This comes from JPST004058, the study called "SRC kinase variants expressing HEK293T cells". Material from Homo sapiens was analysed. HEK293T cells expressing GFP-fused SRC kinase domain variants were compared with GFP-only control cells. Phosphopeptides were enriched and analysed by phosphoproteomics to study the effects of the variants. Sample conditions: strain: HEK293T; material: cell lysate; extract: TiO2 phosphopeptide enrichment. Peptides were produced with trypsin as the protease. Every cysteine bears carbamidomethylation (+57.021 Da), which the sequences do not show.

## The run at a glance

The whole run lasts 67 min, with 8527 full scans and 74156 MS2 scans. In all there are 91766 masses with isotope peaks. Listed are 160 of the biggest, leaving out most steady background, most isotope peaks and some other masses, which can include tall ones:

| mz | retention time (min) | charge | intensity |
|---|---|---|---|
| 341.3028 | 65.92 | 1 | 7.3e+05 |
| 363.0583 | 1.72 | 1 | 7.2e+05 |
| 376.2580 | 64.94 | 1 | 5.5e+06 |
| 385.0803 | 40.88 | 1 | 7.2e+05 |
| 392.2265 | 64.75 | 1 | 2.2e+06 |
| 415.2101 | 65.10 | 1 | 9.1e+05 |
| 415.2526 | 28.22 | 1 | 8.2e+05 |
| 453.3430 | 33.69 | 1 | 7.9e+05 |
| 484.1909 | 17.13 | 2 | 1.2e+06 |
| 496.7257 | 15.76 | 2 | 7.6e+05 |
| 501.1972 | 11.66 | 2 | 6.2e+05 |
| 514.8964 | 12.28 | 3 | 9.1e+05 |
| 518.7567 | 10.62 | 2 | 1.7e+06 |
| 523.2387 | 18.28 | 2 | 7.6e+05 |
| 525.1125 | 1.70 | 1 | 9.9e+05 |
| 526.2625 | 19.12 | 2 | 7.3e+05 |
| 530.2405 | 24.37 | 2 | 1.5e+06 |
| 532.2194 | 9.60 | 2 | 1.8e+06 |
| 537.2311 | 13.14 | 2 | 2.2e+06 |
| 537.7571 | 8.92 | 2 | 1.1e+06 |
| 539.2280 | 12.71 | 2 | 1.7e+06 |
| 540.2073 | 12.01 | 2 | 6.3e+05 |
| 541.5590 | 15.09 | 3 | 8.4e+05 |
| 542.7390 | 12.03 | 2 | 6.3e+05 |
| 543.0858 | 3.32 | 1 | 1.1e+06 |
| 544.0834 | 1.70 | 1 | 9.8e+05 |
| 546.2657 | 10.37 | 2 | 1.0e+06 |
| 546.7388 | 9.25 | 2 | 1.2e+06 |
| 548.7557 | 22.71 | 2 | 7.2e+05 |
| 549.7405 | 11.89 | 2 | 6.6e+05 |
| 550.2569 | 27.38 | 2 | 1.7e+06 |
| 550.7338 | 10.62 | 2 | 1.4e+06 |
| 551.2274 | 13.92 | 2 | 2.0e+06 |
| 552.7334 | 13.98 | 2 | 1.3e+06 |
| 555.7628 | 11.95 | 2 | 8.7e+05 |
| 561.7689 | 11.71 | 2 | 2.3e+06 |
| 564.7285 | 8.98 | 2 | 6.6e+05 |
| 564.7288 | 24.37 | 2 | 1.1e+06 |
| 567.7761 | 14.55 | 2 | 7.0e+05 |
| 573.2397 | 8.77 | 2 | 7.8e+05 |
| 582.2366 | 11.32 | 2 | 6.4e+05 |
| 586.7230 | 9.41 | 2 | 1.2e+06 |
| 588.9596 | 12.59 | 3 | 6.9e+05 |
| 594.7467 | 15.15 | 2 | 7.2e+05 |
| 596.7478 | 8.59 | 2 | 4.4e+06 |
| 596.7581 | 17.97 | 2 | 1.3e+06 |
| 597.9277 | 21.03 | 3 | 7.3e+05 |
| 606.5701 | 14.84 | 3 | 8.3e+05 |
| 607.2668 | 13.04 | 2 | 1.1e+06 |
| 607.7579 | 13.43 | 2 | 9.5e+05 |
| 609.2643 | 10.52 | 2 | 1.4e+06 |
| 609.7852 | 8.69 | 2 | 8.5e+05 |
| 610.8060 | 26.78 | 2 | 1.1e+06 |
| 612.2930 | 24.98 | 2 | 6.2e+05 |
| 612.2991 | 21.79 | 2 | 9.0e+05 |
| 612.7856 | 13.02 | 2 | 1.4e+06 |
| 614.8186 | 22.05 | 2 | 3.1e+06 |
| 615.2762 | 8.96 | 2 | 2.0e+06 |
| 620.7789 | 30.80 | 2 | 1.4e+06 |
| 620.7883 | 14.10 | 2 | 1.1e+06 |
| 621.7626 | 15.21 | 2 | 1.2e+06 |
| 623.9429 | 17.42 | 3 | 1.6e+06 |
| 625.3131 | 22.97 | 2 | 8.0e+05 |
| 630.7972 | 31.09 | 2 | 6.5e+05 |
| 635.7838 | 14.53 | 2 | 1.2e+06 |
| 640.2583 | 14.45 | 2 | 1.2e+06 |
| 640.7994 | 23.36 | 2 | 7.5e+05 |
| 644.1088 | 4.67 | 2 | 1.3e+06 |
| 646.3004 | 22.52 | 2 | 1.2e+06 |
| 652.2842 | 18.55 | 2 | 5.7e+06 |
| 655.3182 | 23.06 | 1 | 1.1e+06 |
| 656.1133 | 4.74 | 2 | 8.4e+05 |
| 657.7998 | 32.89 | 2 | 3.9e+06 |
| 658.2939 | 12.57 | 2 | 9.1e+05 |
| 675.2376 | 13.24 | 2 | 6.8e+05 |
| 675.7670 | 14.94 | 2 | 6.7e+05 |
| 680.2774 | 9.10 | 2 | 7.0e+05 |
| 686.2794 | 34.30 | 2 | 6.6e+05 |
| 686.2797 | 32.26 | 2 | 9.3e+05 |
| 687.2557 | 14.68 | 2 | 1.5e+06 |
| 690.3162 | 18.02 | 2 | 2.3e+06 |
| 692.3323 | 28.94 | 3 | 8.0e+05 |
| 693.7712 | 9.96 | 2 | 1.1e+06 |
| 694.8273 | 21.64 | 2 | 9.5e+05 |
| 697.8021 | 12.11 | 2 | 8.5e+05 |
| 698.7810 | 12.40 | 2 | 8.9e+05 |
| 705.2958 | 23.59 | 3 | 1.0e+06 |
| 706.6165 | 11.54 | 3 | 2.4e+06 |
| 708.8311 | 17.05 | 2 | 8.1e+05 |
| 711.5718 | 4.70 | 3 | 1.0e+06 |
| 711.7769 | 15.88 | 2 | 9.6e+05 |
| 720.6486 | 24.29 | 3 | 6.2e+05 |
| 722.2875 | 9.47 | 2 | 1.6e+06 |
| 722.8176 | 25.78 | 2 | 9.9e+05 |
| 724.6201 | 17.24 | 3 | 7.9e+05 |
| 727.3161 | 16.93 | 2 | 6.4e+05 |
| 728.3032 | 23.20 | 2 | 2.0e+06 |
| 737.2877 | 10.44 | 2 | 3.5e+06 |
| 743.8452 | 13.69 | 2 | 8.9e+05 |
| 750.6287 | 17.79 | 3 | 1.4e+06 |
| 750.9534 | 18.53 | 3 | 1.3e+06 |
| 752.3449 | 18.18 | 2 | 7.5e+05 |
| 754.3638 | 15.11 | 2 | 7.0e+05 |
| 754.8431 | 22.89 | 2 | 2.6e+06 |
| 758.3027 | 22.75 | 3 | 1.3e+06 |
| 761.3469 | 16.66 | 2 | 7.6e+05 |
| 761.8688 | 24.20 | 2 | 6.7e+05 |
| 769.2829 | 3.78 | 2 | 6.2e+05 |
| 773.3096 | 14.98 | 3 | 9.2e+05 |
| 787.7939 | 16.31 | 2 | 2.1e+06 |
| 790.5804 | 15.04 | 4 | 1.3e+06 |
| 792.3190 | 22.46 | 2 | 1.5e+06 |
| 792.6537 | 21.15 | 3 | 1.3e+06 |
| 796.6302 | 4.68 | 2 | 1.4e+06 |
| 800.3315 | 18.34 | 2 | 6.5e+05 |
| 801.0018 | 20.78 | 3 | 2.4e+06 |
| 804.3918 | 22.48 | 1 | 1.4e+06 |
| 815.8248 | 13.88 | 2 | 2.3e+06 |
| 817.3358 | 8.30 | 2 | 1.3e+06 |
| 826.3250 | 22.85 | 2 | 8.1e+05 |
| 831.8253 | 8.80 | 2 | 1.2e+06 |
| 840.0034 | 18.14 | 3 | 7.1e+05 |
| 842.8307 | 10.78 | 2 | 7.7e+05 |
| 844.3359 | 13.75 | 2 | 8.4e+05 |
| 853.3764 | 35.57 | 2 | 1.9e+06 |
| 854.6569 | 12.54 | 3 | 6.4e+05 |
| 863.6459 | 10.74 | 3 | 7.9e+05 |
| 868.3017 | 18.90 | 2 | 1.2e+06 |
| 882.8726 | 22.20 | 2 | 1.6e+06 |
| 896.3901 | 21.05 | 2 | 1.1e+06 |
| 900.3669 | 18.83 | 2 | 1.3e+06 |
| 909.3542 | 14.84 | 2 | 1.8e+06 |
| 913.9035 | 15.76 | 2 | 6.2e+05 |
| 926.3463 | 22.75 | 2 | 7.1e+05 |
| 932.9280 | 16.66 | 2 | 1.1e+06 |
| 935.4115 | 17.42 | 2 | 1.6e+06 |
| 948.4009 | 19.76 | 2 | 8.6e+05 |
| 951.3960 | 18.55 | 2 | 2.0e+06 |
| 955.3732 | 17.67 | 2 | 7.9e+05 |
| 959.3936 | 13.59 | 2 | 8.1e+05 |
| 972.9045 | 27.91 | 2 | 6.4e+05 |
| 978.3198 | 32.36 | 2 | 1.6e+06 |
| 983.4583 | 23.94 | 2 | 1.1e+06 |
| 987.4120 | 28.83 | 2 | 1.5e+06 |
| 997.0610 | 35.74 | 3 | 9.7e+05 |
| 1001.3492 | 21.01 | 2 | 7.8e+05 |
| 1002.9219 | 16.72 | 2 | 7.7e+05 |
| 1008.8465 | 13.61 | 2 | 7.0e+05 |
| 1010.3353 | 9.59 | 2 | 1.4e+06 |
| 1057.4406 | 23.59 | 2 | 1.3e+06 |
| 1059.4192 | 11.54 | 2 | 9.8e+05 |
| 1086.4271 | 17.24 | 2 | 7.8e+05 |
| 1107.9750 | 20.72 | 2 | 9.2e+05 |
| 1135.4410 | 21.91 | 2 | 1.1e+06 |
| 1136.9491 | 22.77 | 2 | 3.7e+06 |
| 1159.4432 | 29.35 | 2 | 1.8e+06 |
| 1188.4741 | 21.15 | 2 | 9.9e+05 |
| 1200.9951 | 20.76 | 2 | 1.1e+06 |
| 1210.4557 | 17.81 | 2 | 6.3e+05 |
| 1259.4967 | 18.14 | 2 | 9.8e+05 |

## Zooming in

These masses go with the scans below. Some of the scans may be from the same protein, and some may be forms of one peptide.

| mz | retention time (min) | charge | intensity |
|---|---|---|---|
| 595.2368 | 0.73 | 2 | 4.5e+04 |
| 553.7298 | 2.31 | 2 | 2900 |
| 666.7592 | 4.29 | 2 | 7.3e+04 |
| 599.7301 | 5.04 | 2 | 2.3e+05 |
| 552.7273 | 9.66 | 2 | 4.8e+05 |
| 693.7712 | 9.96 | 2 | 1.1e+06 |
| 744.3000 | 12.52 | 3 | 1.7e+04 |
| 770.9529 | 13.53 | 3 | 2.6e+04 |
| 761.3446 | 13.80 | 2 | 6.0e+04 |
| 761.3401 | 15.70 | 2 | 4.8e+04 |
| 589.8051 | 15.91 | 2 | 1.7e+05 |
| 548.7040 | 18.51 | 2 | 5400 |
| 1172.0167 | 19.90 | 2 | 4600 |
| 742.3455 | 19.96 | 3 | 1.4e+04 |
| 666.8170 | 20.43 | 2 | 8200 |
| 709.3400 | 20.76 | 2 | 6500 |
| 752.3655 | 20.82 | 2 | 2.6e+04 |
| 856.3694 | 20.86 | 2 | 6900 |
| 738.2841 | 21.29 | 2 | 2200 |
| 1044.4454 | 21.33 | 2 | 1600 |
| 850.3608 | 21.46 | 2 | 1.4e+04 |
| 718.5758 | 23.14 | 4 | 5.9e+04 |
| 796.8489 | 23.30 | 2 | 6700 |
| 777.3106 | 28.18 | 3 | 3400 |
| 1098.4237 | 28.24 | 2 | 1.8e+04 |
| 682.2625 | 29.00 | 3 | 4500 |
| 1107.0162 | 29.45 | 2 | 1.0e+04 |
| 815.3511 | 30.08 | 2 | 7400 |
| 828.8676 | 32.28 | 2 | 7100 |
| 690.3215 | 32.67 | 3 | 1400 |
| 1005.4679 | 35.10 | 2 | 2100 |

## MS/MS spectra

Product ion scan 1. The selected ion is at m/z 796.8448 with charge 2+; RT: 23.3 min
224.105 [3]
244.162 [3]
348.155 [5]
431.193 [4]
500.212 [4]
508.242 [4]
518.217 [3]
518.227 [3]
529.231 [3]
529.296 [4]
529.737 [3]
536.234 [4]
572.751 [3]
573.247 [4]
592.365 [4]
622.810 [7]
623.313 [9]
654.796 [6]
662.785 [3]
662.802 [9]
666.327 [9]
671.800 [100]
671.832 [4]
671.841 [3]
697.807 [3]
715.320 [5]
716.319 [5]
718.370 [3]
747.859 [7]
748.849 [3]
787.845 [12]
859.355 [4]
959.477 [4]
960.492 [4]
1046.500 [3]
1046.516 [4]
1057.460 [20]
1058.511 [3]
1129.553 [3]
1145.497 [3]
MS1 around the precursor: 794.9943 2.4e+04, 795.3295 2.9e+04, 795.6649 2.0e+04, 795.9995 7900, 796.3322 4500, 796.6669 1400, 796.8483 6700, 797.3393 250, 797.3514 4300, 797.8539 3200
Best hit: YSPTSPTYS[Phospho]PTSPK [fairly high, 95%]
Peak labels:
- 244.16: y2
- 348.16: b3
- 431.19: b4-H2O
- 508.24: a5
- 518.23: b5-H2O
- 529.23: y9^2
- 529.30: y5
- 529.74: y9^2 iso1
- 536.23: b5
- 572.75: y10^2
- 573.25: y10^2 iso1
- 622.81: y12-H3PO4^2
- 623.31: y12-H3PO4^2 iso1
- 662.80: y12-H2O^2
- 666.33: y13-H3PO4^2
- 671.80: y12^2
- 715.32: y13^2
- 716.32: b7-H2O
- 747.86: precursor-H3PO4^2
- 787.85: precursor-H2O^2
- 859.36: y7
- 959.48: y9-H3PO4
- 1046.52: y10-H3PO4
- 1057.46: y9

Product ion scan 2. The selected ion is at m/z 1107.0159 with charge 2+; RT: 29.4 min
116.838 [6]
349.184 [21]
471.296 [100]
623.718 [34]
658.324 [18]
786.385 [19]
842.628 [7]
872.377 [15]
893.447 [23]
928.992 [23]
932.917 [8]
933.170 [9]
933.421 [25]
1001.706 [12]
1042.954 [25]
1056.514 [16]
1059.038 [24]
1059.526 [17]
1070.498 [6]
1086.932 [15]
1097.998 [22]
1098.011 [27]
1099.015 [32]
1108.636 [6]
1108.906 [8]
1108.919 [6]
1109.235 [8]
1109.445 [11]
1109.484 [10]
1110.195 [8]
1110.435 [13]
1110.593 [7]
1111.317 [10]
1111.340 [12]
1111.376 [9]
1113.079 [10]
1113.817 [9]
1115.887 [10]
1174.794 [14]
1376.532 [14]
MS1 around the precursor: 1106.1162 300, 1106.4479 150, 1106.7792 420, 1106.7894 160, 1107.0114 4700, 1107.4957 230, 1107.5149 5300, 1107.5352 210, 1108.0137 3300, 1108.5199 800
Best hit: GYKPPDEGPSEY[Phospho]QTIPLNK [low, 50%]; alternatively GYKPPDEGPSEYQT[Phospho]IPLNK [very low, 5%]
The site of the modification is ambiguous.
Peak labels, taking the likeliest candidate:
- 349.18: b3
- 471.30: y4
- 658.32: b6
- 932.92: y16^2
- 1056.51: y8
- 1098.01: precursor-H2O^2

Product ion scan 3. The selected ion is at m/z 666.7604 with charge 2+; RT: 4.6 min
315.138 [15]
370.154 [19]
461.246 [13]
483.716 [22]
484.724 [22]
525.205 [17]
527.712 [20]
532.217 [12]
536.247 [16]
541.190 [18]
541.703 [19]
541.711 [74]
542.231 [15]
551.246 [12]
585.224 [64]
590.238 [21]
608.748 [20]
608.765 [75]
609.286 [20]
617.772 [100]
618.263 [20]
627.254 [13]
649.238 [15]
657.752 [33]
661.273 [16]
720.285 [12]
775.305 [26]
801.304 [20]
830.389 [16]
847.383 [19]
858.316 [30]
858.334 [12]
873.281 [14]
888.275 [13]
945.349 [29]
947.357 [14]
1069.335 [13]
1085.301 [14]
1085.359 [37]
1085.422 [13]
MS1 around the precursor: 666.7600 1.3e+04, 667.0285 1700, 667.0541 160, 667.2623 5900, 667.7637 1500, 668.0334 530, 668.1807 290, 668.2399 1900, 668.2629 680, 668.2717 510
Best hit: YSHSGSSS[Phospho]PDTK [low, 55%]; alternatively YSHSGS[Phospho]SSPDTK [very low, 25%]; alternatively YSHSGSS[Phospho]SPDTK [very low, 15%]
The site of the modification is ambiguous.
Peak labels, taking the likeliest candidate:
- 370.15: b3-H2O
- 532.22: b5
- 536.25: y11-H3PO4^2
- 541.71: y10^2
- 585.22: y11^2
- 617.77: precursor-H3PO4^2
- 657.75: precursor-H2O^2
- 775.31: b8-H3PO4
- 801.30: y7
- 847.38: y9-H3PO4
- 858.32: y8
- 873.28: b8
- 945.35: y9
- 1085.36: b10

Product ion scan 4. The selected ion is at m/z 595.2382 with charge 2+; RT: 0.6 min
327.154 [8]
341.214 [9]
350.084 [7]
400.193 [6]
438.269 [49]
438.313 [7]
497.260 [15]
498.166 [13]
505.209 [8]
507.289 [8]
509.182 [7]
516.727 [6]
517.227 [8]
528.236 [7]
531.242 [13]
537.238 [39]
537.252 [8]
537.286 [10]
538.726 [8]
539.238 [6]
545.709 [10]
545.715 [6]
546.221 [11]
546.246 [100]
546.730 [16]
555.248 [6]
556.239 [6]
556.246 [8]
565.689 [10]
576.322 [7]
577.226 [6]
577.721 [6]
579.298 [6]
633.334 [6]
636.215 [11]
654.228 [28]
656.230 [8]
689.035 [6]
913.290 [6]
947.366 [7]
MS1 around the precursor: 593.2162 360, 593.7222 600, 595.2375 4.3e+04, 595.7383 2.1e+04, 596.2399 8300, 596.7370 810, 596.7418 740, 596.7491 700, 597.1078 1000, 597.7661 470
Best hit: SRSS[Phospho]SS[Phospho]PPPK [very low, 30%]; alternatively S[Phospho]RSSSS[Phospho]PPPK [very low, 25%]; alternatively SRS[Phospho]SSS[Phospho]PPPK [very low, 20%]
The site of the modification is ambiguous.
Peak labels, taking the likeliest candidate:
- 341.21: y3
- 400.19: b4-H3PO4
- 438.27: y4
- 498.17: b4
- 507.29: y5-H3PO4
- 546.25: precursor-H3PO4^2
- 654.23: b6-H3PO4

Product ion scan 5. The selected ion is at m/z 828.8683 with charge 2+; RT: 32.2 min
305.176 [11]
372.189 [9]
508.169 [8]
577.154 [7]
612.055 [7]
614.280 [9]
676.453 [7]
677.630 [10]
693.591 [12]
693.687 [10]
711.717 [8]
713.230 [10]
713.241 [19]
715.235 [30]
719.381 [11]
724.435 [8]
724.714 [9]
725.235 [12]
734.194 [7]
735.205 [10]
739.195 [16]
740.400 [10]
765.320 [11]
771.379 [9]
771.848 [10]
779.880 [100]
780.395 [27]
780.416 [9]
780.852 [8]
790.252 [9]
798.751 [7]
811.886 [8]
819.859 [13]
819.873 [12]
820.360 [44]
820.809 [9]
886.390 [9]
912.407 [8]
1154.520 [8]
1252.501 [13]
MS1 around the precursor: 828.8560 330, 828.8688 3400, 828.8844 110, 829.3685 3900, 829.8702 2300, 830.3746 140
Best hit: KTGS[Phospho]Y[Phospho]GALAEITASK [very low, 35%]; alternatively KT[Phospho]GSY[Phospho]GALAEITASK [very low, 10%]
The site of the modification is ambiguous.
Peak labels, taking the likeliest candidate:
- 305.18: y3
- 719.38: y7
- 779.88: precursor-H3PO4^2
- 819.86: precursor-H2O^2
- 820.36: precursor-NH3^2

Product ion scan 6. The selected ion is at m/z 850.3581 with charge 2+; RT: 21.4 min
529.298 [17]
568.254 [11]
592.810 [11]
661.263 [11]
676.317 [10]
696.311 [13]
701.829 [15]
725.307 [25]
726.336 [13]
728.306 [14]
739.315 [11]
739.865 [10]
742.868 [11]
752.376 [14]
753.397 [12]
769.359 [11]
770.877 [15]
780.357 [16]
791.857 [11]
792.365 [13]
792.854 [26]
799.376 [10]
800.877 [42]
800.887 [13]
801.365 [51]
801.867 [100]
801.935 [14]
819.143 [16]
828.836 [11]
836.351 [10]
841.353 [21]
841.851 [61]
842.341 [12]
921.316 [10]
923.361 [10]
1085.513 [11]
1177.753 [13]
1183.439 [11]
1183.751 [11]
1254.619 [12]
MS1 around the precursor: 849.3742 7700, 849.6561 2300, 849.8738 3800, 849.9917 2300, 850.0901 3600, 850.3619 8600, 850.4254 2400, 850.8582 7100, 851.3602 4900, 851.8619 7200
Best hit: YSPTSPKY[Phospho]S[Phospho]PTSPK [low, 45%]; alternatively YSPTS[Phospho]PKYS[Phospho]PTSPK [very low, 5%]
The site of the modification is ambiguous.
Peak labels, taking the likeliest candidate:
- 529.30: y5
- 676.32: y12-H3PO4^2
- 725.31: y12^2
- 728.31: b13-H3PO4^2
- 801.37: precursor-H3PO4^2
- 841.35: precursor-H2O^2
- 841.85: precursor-NH3^2
- 921.32: y7-H2O

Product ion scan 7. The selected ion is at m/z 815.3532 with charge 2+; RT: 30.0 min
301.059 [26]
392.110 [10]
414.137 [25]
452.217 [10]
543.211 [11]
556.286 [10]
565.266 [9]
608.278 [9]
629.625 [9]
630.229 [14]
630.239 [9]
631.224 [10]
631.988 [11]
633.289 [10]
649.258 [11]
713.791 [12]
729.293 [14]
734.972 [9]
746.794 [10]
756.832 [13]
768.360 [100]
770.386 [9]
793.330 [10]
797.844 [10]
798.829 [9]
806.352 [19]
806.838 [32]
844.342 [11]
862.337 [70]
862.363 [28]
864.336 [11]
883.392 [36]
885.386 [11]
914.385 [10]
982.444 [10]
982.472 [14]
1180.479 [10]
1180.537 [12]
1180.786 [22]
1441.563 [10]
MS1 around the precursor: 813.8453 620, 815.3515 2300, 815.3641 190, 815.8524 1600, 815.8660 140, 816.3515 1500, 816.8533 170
Best hit: LGY[Phospho]FSVDPDSHQGK [fairly high, 90%]
Peak labels:
- 301.06: internal-GY[Phospho]
- 414.14: b3
- 452.22: y4-NH3
- 556.29: y5
- 630.23: b5-H2O
- 713.79: b12^2
- 729.29: b6-H2O
- 768.36: y7
- 806.35: precursor-H2O^2
- 806.84: precursor-NH3^2
- 844.34: b7-H2O
- 862.34: b7
- 883.39: y8
- 982.47: y9
- 1441.56: y12-H2O

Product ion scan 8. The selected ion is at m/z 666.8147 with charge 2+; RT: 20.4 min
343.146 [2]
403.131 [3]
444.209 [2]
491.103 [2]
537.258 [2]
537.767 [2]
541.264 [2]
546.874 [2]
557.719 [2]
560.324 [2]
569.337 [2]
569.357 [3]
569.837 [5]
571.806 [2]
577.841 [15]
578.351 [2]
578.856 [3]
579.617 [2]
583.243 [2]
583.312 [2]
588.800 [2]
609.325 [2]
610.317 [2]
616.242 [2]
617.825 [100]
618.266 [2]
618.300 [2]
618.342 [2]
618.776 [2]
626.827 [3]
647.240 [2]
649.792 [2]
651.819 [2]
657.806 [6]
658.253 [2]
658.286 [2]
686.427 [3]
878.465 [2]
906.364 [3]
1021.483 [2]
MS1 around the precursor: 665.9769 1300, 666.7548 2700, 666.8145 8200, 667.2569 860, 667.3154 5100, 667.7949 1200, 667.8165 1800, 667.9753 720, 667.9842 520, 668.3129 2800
Best hit: S[Phospho]RS[Phospho]RTPLISR [medium, 65%]; alternatively S[Phospho]RSRTPLIS[Phospho]R [very low, 10%]; alternatively S[Phospho]RSRT[Phospho]PLISR [very low, 10%]
The site of the modification is ambiguous.
Peak labels, taking the likeliest candidate:
- 491.10: b3
- 583.31: y9^2
- 617.83: precursor-H3PO4^2
- 657.81: precursor-H2O^2
- 686.43: y6

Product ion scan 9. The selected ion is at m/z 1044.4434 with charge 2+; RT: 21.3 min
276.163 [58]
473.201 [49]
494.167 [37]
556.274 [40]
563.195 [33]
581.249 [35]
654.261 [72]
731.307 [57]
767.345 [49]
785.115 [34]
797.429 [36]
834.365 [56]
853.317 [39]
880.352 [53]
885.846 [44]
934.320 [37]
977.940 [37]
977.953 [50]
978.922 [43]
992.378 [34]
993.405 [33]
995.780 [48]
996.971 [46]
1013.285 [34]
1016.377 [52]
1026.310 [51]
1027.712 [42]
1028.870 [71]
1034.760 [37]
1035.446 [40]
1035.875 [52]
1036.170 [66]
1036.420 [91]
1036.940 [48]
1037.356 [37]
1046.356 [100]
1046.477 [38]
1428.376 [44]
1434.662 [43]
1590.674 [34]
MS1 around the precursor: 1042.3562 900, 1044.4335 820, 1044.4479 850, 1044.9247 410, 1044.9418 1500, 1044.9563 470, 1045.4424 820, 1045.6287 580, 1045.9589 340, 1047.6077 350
Best hit: QGSIT[Phospho]SPQANEQSVT[Phospho]PQR [low, 50%]; alternatively QGSITS[Phospho]PQANEQSVT[Phospho]PQR [very low, 25%]; alternatively QGS[Phospho]ITSPQANEQSVT[Phospho]PQR [very low, 10%]
The site of the modification is ambiguous.
Peak labels, taking the likeliest candidate:
- 556.27: b6-H3PO4
- 581.25: y4
- 654.26: b6
- 767.35: y6
- 797.43: y7-H3PO4
- 1035.45: precursor-H2O^2
- 1434.66: y12
- 1590.67: b15-H3PO4

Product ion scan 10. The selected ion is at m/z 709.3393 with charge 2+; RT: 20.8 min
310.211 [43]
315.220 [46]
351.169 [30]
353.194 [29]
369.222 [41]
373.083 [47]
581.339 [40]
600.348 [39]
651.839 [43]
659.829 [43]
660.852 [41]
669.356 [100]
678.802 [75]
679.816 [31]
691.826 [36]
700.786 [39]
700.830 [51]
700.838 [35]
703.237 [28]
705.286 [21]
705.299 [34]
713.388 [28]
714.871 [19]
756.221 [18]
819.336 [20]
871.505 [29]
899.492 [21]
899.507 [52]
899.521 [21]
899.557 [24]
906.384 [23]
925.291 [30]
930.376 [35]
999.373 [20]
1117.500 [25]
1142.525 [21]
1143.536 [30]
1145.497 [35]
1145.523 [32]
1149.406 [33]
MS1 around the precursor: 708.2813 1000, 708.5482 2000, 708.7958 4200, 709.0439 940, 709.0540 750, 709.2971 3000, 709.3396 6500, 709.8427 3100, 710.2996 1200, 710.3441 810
Best hit: RLISENSVY[Phospho]EK [fairly high, 90%]
Peak labels:
- 581.34: b5-H2O
- 700.83: precursor-NH3^2
- 705.29: y5
- 713.39: b6
- 819.34: y6
- 871.51: a8
- 899.49: b8
- 930.38: y7-H2O
- 1142.53: b9

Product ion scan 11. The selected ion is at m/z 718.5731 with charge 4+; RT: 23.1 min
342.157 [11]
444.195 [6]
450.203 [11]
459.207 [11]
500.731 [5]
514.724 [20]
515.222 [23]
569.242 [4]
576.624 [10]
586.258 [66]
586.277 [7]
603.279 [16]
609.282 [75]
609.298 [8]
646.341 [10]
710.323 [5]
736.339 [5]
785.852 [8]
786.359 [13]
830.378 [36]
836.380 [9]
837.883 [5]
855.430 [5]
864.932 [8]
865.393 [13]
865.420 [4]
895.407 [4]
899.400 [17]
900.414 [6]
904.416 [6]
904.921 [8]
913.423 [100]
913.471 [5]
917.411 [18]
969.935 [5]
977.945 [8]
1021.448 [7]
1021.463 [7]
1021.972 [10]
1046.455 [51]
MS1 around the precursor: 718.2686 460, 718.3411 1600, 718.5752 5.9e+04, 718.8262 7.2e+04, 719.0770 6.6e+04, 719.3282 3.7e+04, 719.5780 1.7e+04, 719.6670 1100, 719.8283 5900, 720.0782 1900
Best hit: RGEGDAPFSEPGTTSTQRPSS[Phospho]PETATK [low, 55%]; alternatively RGEGDAPFSEPGTTSTQRPS[Phospho]SPETATK [very low, 10%]; alternatively RGEGDAPFSEPGTTS[Phospho]TQRPSSPETATK [very low, 10%]
The site of the modification is ambiguous.
Peak labels, taking the likeliest candidate:
- 342.16: b7^2
- 450.20: b9-H2O^2
- 459.21: b9^2
- 514.72: b10-H2O^2
- 515.22: b5
- 586.26: b6
- 609.28: y17^3
- 646.34: y6
- 785.85: y14^2
- 786.36: y22^3
- 830.38: b8
- 836.38: y15^2
- 899.40: b9-H2O
- 904.42: y17-H2O^2
- 904.92: y17-H2O^2 iso1
- 913.42: y17^2
- 917.41: b9
- 977.95: y18^2
- 1021.46: y19^2
- 1021.97: y19^2 iso1
- 1046.46: b10

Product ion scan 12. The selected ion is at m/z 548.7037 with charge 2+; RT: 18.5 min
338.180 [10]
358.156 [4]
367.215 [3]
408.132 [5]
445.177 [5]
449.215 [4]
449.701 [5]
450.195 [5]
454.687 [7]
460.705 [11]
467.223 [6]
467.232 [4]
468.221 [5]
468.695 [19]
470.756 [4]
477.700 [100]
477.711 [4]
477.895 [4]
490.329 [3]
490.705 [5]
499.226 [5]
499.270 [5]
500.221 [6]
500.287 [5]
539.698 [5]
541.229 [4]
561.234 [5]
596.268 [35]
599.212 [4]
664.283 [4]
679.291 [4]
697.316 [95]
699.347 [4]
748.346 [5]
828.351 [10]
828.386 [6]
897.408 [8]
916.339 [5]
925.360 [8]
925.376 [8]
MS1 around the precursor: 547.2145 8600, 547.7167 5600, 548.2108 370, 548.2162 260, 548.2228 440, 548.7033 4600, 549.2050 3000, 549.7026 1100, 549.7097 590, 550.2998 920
Best hit: TS[Phospho]MTEEYR [low, 55%]; alternatively T[Phospho]SMTEEYR [low, 40%]
The site of the modification is ambiguous.
Peak labels, taking the likeliest candidate:
- 338.18: y2
- 449.22: y3-H2O
- 450.20: y3-NH3
- 467.22: y3
- 539.70: precursor-H2O^2
- 596.27: y4
- 679.29: y5-H2O
- 697.32: y5
- 828.35: y6

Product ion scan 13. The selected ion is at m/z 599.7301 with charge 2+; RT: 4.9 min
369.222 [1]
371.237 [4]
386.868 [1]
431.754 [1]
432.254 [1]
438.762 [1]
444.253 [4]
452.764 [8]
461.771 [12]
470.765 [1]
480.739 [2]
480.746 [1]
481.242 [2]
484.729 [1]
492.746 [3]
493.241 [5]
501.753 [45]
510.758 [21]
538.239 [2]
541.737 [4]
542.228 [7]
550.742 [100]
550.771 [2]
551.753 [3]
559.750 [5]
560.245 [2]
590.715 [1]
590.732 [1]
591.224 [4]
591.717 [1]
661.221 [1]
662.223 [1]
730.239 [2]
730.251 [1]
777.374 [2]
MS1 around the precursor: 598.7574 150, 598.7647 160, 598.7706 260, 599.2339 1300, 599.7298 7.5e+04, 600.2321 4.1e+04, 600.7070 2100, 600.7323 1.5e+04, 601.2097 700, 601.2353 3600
Best hit: S[Phospho]RT[Phospho]RS[Phospho]PVR [low, 55%]
Peak labels:
- 371.24: y3
- 538.24: y4
- 550.74: precursor-H3PO4^2
- 590.73: precursor-H2O^2
- 591.22: precursor-NH3^2
- 661.22: b4
- 730.24: b5-H3PO4
- 777.37: y6-H3PO4

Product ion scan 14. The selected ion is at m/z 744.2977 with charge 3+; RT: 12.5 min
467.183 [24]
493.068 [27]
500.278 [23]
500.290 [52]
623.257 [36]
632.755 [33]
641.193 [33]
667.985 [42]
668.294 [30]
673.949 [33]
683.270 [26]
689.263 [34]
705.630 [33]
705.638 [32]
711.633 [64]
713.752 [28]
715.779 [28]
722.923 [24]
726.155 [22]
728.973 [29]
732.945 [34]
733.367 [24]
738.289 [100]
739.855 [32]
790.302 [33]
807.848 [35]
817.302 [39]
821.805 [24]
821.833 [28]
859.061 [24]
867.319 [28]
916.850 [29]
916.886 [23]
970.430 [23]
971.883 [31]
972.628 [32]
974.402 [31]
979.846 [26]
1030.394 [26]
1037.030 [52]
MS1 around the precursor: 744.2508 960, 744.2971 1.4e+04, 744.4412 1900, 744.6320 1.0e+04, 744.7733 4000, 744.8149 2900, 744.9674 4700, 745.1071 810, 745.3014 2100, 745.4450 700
Best hit: GQSQTSPDHRSDTS[Phospho]S[Phospho]PEVR [very low, 25%]; alternatively GQSQTSPDHRSDT[Phospho]SS[Phospho]PEVR [very low, 15%]; alternatively GQSQTSPDHRS[Phospho]DTSS[Phospho]PEVR [very low, 10%]
The site of the modification is ambiguous.
Peak labels, taking the likeliest candidate:
- 500.28: y4
- 668.29: b7-H2O
- 711.63: precursor-H3PO4^3
- 715.78: y11^2
- 738.29: precursor-H2O^3
- 817.30: b15-H3PO4^2
- 821.81: y13^2
- 974.40: y17-H3PO4^2

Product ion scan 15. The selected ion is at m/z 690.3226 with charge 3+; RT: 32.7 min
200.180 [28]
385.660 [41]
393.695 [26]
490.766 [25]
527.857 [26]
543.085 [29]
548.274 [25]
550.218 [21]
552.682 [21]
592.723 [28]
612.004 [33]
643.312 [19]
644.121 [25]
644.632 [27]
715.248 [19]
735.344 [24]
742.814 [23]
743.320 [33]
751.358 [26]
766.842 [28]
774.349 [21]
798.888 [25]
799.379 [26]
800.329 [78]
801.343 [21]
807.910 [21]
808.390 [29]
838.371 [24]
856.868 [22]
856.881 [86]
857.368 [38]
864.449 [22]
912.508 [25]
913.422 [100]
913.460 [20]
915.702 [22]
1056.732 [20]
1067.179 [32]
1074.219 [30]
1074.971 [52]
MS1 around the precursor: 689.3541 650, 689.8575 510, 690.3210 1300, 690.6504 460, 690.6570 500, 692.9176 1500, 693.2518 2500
Best hit: GSVILDSGHLS[Phospho]TASSSDDLK [low, 40%]; alternatively GSVILDSGHLST[Phospho]ASSSDDLK [very low, 25%]; alternatively GSVILDSGHLSTAS[Phospho]SSDDLK [very low, 10%]; alternatively GSVILDSGHLSTASS[Phospho]SDDLK [very low, 5%]
The site of the modification is ambiguous.
Peak labels, taking the likeliest candidate:
- 742.81: y14^2
- 743.32: y14^2 iso1
- 751.36: y7
- 798.89: b17-H3PO4^2
- 800.33: y15^2
- 856.87: y16^2
- 857.37: y16^2 iso1
- 913.42: y17^2

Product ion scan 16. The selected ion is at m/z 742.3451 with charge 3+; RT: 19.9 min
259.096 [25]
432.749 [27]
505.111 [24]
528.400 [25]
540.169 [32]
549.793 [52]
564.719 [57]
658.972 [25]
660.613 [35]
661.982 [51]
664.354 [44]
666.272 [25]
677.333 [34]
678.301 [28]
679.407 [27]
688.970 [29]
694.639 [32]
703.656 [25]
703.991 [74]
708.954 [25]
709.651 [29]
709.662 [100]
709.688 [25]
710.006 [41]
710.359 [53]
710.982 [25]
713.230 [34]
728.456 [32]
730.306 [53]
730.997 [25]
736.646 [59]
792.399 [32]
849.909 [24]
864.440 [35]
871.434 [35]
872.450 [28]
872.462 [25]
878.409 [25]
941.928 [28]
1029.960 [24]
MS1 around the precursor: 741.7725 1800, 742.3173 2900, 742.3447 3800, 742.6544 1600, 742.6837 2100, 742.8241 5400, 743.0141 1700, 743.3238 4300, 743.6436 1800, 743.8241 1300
Best hit: S[Phospho]RSGSSQELDVKPSASPQER [very low, 20%]; alternatively SRS[Phospho]GSSQELDVKPSASPQER [very low, 15%]; alternatively SRSGS[Phospho]SQELDVKPSASPQER [very low, 10%]; alternatively SRSGSS[Phospho]QELDVKPSASPQER [very low, 10%]
The site of the modification is ambiguous.
Peak labels, taking the likeliest candidate:
- 549.79: y10^2
- 677.33: b13-H3PO4^2
- 709.69: precursor-H3PO4^3
- 792.40: y14^2
- 871.43: y8

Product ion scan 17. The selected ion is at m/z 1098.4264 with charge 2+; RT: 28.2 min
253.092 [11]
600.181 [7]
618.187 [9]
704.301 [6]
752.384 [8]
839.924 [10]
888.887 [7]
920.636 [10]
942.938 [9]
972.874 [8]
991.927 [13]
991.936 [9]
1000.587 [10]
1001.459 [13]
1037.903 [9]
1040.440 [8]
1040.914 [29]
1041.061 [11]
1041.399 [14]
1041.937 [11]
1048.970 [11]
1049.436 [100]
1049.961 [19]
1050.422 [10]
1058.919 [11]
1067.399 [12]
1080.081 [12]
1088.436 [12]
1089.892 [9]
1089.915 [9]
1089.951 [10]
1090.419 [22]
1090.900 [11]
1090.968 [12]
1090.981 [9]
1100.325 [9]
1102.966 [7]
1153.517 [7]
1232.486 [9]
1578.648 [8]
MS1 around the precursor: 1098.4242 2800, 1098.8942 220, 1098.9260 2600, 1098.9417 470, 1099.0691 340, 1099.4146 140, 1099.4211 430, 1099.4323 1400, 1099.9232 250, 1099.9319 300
Best hit: DHS[Phospho]PTPSVFNSDEERY[Phospho]R [low, 55%]; alternatively DHS[Phospho]PTPSVFNS[Phospho]DEERYR [very low, 20%]; alternatively DHSPT[Phospho]PSVFNSDEERY[Phospho]R [very low, 5%]
The site of the modification is ambiguous.
Peak labels, taking the likeliest candidate:
- 253.09: b2
- 600.18: b5-H2O
- 618.19: b5
- 704.30: b7-H3PO4
- 888.89: y14^2
- 991.93: y16-H3PO4^2
- 1040.91: y16^2
- 1049.44: precursor-H3PO4^2
- 1089.92: precursor-NH3^2
- 1090.42: precursor-NH3^2 iso1
- 1578.65: y12

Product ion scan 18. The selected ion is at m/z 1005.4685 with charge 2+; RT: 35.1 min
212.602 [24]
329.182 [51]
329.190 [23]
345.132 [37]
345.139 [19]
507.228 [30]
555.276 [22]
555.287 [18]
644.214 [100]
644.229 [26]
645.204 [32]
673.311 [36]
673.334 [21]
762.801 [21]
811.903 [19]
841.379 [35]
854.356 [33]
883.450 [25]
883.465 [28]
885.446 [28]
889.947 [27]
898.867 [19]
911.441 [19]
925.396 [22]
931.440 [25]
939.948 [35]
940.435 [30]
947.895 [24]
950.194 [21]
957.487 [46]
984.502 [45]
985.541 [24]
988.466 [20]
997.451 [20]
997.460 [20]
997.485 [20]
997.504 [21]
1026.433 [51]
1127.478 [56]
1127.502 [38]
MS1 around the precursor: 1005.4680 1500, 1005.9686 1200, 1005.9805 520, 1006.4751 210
Best hit: HGGS[Phospho]PQPLATTPLSQEPVN [fairly high, 90%]
Peak labels:
- 329.18: y3
- 345.14: internal-SQE
- 555.28: internal-PLSQE
- 644.21: b6
- 673.31: y6
- 841.38: b16^2
- 854.36: b8
- 883.45: y8
- 925.40: b9
- 984.50: y9
- 1026.43: b10
- 1127.48: b11

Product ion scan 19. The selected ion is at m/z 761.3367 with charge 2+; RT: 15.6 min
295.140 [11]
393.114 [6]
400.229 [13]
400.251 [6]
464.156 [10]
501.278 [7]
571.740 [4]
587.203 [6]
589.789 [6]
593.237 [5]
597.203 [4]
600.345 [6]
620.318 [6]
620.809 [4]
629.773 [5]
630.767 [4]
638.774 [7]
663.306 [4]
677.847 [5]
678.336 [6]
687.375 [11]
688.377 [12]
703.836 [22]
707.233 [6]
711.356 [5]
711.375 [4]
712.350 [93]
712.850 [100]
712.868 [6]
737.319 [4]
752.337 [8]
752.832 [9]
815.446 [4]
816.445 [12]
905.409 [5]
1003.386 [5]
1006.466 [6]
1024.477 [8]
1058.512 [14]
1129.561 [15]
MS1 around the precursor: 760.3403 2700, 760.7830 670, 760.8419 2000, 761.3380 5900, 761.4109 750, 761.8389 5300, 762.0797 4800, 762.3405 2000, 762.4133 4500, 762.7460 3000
Best hit: S[Phospho]PQANEQSVTPQR [high, 99%]
Peak labels:
- 295.14: b3-H3PO4
- 393.11: b3
- 400.23: y3
- 464.16: b4
- 501.28: y4
- 600.35: y5
- 620.32: y11-H2O^2
- 620.81: y11-NH3^2
- 677.85: y12^2
- 687.38: y6
- 707.23: b6
- 712.35: precursor-H3PO4^2
- 712.85: precursor-H3PO4^2 iso1
- 737.32: b7-H3PO4
- 752.34: precursor-H2O^2
- 752.83: precursor-NH3^2
- 815.45: y7
- 1003.39: b9-H2O
- 1024.48: b10-H3PO4
- 1058.51: y9
- 1129.56: y10

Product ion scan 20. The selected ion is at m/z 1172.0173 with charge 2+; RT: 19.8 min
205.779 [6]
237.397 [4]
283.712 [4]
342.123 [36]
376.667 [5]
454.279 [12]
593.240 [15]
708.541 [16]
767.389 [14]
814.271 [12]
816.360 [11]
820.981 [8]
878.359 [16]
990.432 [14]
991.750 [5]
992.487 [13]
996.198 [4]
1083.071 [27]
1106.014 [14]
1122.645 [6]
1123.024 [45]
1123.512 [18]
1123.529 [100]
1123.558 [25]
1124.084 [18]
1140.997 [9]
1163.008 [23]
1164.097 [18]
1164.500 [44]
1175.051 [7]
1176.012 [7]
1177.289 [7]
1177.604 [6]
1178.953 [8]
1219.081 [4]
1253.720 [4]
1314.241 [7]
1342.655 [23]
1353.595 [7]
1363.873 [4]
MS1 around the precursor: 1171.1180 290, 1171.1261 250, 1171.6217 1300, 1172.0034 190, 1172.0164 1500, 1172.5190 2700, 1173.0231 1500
Best hit: LPQSSSSESSPPS[Phospho]PQPTKVS[Phospho]R [medium, 70%]; alternatively LPQSSSSESSPPS[Phospho]PQPT[Phospho]KVSR [very low, 20%]
The site of the modification is ambiguous.
Peak labels, taking the likeliest candidate:
- 342.12: y2
- 767.39: y6
- 816.36: b8
- 990.43: b10
- 992.49: y8
- 1123.02: precursor-H3PO4^2
- 1123.53: precursor-H3PO4^2 iso1
- 1163.01: precursor-H2O^2
- 1342.66: y12-H3PO4
- 1353.60: y11

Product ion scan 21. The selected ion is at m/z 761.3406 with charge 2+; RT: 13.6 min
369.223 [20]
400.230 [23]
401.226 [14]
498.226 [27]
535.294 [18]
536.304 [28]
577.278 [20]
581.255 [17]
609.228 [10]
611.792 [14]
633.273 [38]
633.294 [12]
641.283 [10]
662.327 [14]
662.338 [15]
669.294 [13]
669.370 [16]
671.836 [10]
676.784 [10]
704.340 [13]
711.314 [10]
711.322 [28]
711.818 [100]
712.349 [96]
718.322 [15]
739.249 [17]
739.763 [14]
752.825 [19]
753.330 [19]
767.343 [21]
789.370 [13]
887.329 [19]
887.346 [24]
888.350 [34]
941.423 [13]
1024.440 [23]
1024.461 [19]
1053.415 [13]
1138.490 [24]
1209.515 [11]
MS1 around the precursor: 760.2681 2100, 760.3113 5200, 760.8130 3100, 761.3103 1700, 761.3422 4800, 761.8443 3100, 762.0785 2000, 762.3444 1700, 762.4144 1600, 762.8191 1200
Best hit: SPQANEQSVT[Phospho]PQR [medium, 70%]; alternatively SPQANEQS[Phospho]VTPQR [very low, 30%]
The site of the modification is ambiguous.
Peak labels, taking the likeliest candidate:
- 400.23: y3
- 498.23: b5
- 581.26: y4
- 669.29: y11^2
- 669.37: y6-H3PO4
- 712.35: precursor-H3PO4^2
- 752.83: precursor-NH3^2
- 753.33: precursor-NH3^2 iso1
- 767.34: y6
- 941.42: b9
- 1024.44: y8
- 1024.46: b10-H3PO4
- 1138.49: y9
- 1209.52: y10

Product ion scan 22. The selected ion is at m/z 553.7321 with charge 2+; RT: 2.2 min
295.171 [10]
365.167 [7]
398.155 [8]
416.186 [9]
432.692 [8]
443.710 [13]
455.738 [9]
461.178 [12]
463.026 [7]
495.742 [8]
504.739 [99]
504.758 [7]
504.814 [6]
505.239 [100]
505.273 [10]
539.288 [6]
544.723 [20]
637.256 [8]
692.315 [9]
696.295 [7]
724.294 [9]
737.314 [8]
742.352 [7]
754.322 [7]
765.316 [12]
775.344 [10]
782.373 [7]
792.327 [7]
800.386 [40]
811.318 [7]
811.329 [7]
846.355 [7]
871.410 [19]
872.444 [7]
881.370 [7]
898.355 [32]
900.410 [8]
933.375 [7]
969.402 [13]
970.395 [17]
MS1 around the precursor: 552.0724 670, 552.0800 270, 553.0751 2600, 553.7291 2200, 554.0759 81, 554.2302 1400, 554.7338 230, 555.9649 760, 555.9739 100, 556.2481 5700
Best hit: HASSSPES[Phospho]PK [high, 98%]
Peak labels:
- 504.74: precursor-H3PO4^2
- 505.24: precursor-H3PO4^2 iso1
- 539.29: y5-H3PO4
- 544.72: precursor-H2O^2
- 637.26: y5
- 696.30: b7
- 724.29: y6
- 765.32: b8-H3PO4
- 800.39: y8-H3PO4
- 811.32: y7
- 871.41: y9-H3PO4
- 898.36: y8
- 969.40: y9

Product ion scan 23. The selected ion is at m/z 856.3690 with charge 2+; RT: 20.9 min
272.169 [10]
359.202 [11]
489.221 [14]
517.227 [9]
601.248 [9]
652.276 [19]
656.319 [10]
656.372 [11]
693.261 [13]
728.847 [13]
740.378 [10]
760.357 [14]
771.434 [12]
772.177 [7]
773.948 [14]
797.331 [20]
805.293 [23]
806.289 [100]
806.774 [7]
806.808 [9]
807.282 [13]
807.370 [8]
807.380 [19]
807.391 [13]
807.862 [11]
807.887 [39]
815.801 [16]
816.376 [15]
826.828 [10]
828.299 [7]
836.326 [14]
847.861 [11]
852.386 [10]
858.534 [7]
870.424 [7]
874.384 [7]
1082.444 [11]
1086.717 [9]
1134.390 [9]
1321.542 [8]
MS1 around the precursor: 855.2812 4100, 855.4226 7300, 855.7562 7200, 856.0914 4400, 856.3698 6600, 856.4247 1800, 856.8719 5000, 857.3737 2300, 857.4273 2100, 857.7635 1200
Best hit: SSENVLDEEGGRS[Phospho]PR [fairly high, 90%]
Peak labels:
- 272.17: y2
- 517.23: b5
- 740.38: y7-H3PO4
- 807.38: precursor-H3PO4^2
- 847.86: precursor-NH3^2
- 874.38: b8
- 1082.44: y9

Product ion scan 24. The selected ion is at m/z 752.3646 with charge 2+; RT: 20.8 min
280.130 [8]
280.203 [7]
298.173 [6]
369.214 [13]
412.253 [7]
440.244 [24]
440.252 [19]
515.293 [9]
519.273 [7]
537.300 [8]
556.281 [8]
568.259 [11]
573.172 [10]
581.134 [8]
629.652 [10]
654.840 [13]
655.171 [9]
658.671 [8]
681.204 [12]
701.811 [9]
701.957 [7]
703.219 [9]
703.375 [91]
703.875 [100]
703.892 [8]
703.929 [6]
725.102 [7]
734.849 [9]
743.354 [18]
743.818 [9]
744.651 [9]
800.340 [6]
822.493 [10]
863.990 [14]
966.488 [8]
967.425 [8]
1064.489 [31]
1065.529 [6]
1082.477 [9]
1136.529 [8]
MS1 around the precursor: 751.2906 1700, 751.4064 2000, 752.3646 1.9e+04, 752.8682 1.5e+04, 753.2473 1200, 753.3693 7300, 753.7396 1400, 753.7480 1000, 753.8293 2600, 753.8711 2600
Best hit: PLSAAPVEGS[Phospho]PDRK [fairly high, 85%]
Peak labels:
- 298.17: b3
- 369.21: b4
- 412.25: a5
- 440.25: b5
- 515.29: y4
- 519.27: y10-H3PO4^2
- 537.30: b6
- 568.26: y10^2
- 654.84: y13-H3PO4^2
- 703.38: precursor-H3PO4^2
- 703.88: precursor-H3PO4^2 iso1
- 743.35: precursor-H2O^2
- 966.49: y9-H3PO4
- 967.43: y8
- 1064.49: y9

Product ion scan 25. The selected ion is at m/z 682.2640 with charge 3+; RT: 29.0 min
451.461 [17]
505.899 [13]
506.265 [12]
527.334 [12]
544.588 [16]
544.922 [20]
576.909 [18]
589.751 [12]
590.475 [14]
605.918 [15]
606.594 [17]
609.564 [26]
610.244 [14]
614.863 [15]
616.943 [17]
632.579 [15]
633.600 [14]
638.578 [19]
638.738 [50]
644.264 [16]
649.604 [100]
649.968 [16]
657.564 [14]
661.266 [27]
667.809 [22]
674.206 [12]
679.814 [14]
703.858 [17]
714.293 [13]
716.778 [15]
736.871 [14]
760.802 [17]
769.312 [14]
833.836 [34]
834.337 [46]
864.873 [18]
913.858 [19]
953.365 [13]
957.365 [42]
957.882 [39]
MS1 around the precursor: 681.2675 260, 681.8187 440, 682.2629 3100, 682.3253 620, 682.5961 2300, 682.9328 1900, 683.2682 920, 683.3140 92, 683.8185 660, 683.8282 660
Best hit: MSCFSRPSM[Oxidation]S[Phospho]PT[Phospho]PLDR [medium, 70%]; alternatively MSCFSRPS[Phospho]M[Oxidation]S[Phospho]PTPLDR [very low, 15%]; alternatively MSCFSRPS[Phospho]M[Oxidation]SPT[Phospho]PLDR [very low, 5%]
The site of the modification is ambiguous.
Peak labels, taking the likeliest candidate:
- 589.75: y10-H3PO4^2
- 638.58: y15^3
- 638.74: y10^2
- 649.60: precursor-H3PO4^3
- 667.81: y11-H3PO4^2
- 716.78: y11^2
- 769.31: b6
- 833.84: y13^2
- 834.34: y13^2 iso1
- 864.87: y14-H3PO4^2
- 913.86: y14^2
- 957.37: y15^2

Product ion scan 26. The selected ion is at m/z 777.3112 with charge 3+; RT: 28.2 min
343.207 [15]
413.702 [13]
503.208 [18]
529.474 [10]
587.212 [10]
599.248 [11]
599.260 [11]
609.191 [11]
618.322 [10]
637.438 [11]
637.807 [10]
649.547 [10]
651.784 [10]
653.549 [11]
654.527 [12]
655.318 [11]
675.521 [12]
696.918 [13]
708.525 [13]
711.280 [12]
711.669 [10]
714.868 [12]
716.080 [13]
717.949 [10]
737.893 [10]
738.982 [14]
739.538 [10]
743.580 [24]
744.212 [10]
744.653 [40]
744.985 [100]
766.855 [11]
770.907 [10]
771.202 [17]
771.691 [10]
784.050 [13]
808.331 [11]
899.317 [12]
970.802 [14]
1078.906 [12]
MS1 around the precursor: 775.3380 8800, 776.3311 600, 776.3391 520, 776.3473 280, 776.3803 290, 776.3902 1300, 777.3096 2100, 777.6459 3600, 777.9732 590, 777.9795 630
Best hit: TPEQYYQTFS[Phospho]PSSSHS[Phospho]PAR [very low, 20%]; alternatively T[Phospho]PEQYYQTFSPSSSHS[Phospho]PAR [very low, 5%]; alternatively TPEQY[Phospho]YQTFSPSSSHS[Phospho]PAR [very low, 5%]; alternatively TPEQYYQTFS[Phospho]PSSS[Phospho]HSPAR [very low, 5%]
The site of the modification is ambiguous.
Peak labels, taking the likeliest candidate:
- 343.21: y3
- 503.21: y9^2
- 711.28: y17^3
- 744.65: precursor-H3PO4^3
- 744.99: precursor-H3PO4^3 iso1

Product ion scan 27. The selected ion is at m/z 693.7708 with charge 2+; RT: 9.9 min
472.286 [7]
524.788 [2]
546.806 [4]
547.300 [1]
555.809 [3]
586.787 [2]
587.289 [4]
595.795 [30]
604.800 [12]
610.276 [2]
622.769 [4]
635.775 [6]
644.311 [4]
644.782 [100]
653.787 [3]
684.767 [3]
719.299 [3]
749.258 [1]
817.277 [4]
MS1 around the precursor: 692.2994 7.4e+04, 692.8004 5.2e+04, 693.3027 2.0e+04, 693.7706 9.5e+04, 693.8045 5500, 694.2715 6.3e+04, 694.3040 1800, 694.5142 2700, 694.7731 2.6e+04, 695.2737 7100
Best hit: S[Phospho]RS[Phospho]RTS[Phospho]PVTR [very low, 35%]; alternatively S[Phospho]RSRT[Phospho]S[Phospho]PVTR [very low, 15%]; alternatively SRS[Phospho]RT[Phospho]S[Phospho]PVTR [very low, 5%]
The site of the modification is ambiguous.
Peak labels, taking the likeliest candidate:
- 472.29: y4
- 610.28: y9^2
- 644.78: precursor-H3PO4^2
- 684.77: precursor-H2O^2
- 817.28: b6-H3PO4

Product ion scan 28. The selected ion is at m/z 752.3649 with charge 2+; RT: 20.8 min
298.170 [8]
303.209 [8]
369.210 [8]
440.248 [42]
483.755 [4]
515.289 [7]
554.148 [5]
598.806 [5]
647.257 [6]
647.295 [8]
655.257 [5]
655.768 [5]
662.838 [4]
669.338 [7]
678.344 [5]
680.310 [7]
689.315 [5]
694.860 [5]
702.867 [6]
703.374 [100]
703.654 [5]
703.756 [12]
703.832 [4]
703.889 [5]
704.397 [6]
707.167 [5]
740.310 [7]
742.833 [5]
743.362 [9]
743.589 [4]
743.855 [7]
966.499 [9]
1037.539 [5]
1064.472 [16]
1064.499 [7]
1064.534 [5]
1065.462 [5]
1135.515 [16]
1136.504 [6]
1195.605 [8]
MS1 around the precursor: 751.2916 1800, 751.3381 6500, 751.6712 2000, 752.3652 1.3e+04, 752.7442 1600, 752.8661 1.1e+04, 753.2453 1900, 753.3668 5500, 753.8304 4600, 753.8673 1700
Same precursor as scan 24 and at about the same time. Recurring here: scan 24's b3, b4, b5, y4 and y9.
Best hit: PLSAAPVEGS[Phospho]PDRK [high, 99%]
Peak labels:
- 298.17: b3
- 303.21: y2
- 369.21: b4
- 440.25: b5
- 483.76: y9-H3PO4^2
- 515.29: y4
- 647.30: y12^2
- 703.37: precursor-H3PO4^2
- 703.83: y13^2
- 743.36: precursor-H2O^2
- 743.86: precursor-NH3^2
- 966.50: y9-H3PO4
- 1037.54: y10-H3PO4
- 1064.47: y9
- 1135.52: y10
- 1195.61: y12-H3PO4

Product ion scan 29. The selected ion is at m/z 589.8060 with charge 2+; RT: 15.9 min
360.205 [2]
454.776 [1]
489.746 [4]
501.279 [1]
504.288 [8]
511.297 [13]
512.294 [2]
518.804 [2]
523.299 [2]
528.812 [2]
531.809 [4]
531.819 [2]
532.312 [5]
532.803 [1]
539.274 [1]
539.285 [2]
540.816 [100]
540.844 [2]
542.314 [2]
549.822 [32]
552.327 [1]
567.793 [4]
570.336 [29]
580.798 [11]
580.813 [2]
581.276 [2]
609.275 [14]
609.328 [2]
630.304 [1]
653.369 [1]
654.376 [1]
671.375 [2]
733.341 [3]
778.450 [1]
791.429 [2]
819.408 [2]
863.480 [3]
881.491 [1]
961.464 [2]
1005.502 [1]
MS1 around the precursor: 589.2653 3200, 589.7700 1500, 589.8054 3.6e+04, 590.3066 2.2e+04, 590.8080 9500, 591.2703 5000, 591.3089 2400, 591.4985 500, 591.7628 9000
Best hit: TVART[Phospho]PLGQR [high, 99%]
Peak labels:
- 360.21: y3
- 489.75: y8^2
- 511.30: b5-H3PO4
- 539.29: y9^2
- 540.82: precursor-H3PO4^2
- 570.34: y5
- 580.80: precursor-H2O^2
- 581.28: a5
- 609.28: b5
- 653.37: y6-H3PO4
- 733.34: y6-H2O
- 778.45: b8-H3PO4
- 819.41: b7
- 961.46: y8-NH3

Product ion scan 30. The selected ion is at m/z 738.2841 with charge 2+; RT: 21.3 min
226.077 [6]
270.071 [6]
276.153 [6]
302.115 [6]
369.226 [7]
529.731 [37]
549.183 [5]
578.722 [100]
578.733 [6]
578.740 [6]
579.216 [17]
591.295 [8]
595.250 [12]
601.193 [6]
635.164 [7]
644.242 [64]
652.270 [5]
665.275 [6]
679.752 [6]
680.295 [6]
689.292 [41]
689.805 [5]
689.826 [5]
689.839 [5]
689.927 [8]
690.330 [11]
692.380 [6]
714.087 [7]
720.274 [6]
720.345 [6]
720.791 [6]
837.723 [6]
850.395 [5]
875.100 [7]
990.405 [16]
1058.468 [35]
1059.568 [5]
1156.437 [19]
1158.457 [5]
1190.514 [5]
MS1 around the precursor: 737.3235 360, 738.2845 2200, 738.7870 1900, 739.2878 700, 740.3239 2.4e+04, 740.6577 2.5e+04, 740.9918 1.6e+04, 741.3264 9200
Best hit: TSMPS[Phospho]GDESIDEK [fairly high, 90%]
Peak labels:
- 276.15: y2
- 302.12: b3-H2O
- 529.73: y10-H3PO4^2
- 578.72: y10^2
- 591.30: y5
- 595.25: y11-H3PO4^2
- 644.24: y11^2
- 689.29: precursor-H3PO4^2
- 720.35: y6
- 1058.47: y10-H3PO4
- 1156.44: y10

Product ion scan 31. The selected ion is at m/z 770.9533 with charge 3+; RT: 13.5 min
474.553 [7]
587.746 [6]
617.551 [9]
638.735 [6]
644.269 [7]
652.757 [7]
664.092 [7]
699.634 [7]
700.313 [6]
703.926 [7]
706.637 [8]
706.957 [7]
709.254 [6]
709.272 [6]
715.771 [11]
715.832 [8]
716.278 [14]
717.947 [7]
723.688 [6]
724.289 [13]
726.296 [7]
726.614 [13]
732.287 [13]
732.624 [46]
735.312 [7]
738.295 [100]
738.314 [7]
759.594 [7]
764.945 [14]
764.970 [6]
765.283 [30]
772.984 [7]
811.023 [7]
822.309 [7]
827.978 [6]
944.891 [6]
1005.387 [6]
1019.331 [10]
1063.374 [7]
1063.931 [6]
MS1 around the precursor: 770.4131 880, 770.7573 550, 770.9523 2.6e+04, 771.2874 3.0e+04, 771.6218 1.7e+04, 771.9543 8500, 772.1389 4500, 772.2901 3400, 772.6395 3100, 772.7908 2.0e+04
Best hit: no peptide assigned

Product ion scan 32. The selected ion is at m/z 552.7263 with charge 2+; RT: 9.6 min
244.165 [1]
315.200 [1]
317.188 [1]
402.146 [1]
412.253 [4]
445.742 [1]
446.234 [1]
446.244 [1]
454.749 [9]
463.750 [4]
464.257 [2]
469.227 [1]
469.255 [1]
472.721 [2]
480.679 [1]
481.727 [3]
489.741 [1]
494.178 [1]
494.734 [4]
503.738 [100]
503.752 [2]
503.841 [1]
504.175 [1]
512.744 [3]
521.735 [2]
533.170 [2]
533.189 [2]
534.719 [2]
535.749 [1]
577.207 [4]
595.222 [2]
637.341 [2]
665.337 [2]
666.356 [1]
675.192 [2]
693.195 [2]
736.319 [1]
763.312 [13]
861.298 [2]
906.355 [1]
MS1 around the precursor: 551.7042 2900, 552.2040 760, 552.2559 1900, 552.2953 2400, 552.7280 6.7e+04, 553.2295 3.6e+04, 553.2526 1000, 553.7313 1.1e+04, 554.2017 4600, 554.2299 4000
Best hit: S[Phospho]RS[Phospho]TTPAPK [low, 55%]; alternatively S[Phospho]RSTT[Phospho]PAPK [very low, 20%]; alternatively S[Phospho]RST[Phospho]TPAPK [very low, 20%]
The site of the modification is ambiguous.
Peak labels, taking the likeliest candidate:
- 244.17: y2
- 315.20: y3
- 412.25: y4
- 469.23: y8^2
- 494.18: b4-H3PO4
- 503.74: precursor-H3PO4^2
- 595.22: b5-H3PO4
- 675.19: b5-H2O
- 693.20: b5
- 763.31: b7-H3PO4
- 861.30: b7

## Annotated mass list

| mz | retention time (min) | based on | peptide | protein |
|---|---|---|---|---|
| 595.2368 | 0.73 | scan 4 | SRSS[Phospho]SS[Phospho]PPPK (only a guess) | SRRM2, if the peptide is right |
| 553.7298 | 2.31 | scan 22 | HASSSPES[Phospho]PK | SRRM2 |
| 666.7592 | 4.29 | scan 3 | YSHSGSSS[Phospho]PDTK (site uncertain) | SRRM2 |
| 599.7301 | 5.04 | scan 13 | S[Phospho]RT[Phospho]RS[Phospho]PVR (uncertain) | SRRM2, if the peptide is right |
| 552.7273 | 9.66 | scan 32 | S[Phospho]RS[Phospho]TTPAPK (site uncertain) | SRRM2 |
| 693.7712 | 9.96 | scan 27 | S[Phospho]RS[Phospho]RTS[Phospho]PVTR (only a guess) | SRRM2, if the peptide is right |
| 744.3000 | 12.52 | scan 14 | GQSQTSPDHRSDTS[Phospho]S[Phospho]PEVR (only a guess) | SRRM2, if the peptide is right |
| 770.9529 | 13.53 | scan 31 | unknown | - |
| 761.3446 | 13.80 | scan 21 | SPQANEQSVT[Phospho]PQR (site uncertain) | SRRM2 |
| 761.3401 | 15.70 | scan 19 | S[Phospho]PQANEQSVTPQR | SRRM2 |
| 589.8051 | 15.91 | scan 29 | TVART[Phospho]PLGQR | SRRM2 |
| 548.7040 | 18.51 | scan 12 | TS[Phospho]MTEEYR (site uncertain) | KHSRP |
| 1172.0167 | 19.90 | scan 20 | LPQSSSSESSPPS[Phospho]PQPTKVS[Phospho]R (site uncertain) | SRRM2 |
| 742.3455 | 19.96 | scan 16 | S[Phospho]RSGSSQELDVKPSASPQER (only a guess) | SRRM2, if the peptide is right |
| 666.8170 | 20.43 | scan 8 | S[Phospho]RS[Phospho]RTPLISR (site uncertain) | SRRM2 |
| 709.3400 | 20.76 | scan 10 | RLISENSVY[Phospho]EK | CHAF1A |
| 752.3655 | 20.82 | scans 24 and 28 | PLSAAPVEGS[Phospho]PDRK | RAB11FIP5 |
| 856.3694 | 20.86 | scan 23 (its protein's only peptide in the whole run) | SSENVLDEEGGRS[Phospho]PR | MAST3 (rests on one peptide) |
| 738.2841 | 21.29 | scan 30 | TSMPS[Phospho]GDESIDEK | ERCC6 |
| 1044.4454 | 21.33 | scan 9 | QGSIT[Phospho]SPQANEQSVT[Phospho]PQR (site uncertain) | SRRM2 |
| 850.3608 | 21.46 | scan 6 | YSPTSPKY[Phospho]S[Phospho]PTSPK (only a guess) | POLR2A, if the peptide is right |
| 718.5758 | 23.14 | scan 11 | RGEGDAPFSEPGTTSTQRPSS[Phospho]PETATK (uncertain) | SRRM2, if the peptide is right |
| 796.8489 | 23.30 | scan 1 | YSPTSPTYS[Phospho]PTSPK | POLR2A |
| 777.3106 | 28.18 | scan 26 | TPEQYYQTFS[Phospho]PSSSHS[Phospho]PAR (only a guess) | RAI1, if the peptide is right |
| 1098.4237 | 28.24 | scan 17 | DHS[Phospho]PTPSVFNSDEERY[Phospho]R (uncertain) | FIP1L1, if the peptide is right |
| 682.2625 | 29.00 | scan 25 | MSCFSRPSM[Oxidation]S[Phospho]PT[Phospho]PLDR (site uncertain) | SRRM2 |
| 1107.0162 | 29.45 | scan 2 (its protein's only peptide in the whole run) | GYKPPDEGPSEY[Phospho]QTIPLNK (uncertain) | COPS5, if the peptide is right (rests on one peptide) |
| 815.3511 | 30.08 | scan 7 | LGY[Phospho]FSVDPDSHQGK | QARS1 |
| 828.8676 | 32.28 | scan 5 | KTGS[Phospho]Y[Phospho]GALAEITASK (only a guess) | PPP1R12A, if the peptide is right |
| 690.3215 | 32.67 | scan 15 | GSVILDSGHLS[Phospho]TASSSDDLK (site uncertain) | MYO18A |
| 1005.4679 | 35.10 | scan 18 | HGGS[Phospho]PQPLATTPLSQEPVN | SRRM2 |

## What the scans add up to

- Scans 3, 8, 9, 18, 19, 20, 21, 22, 25, 29 and 32: 10 peptides of Serine/arginine repetitive matrix protein 2 (SRRM2, Q9UQ35). These scans cover residues 248-256, 374-392, 412-442, 852-869, 967-978, 1527-1536, 1876-1885 and 2114-2129 of its 2752 residues. Scans 4, 11, 13, 14, 16 and 27 may belong here too.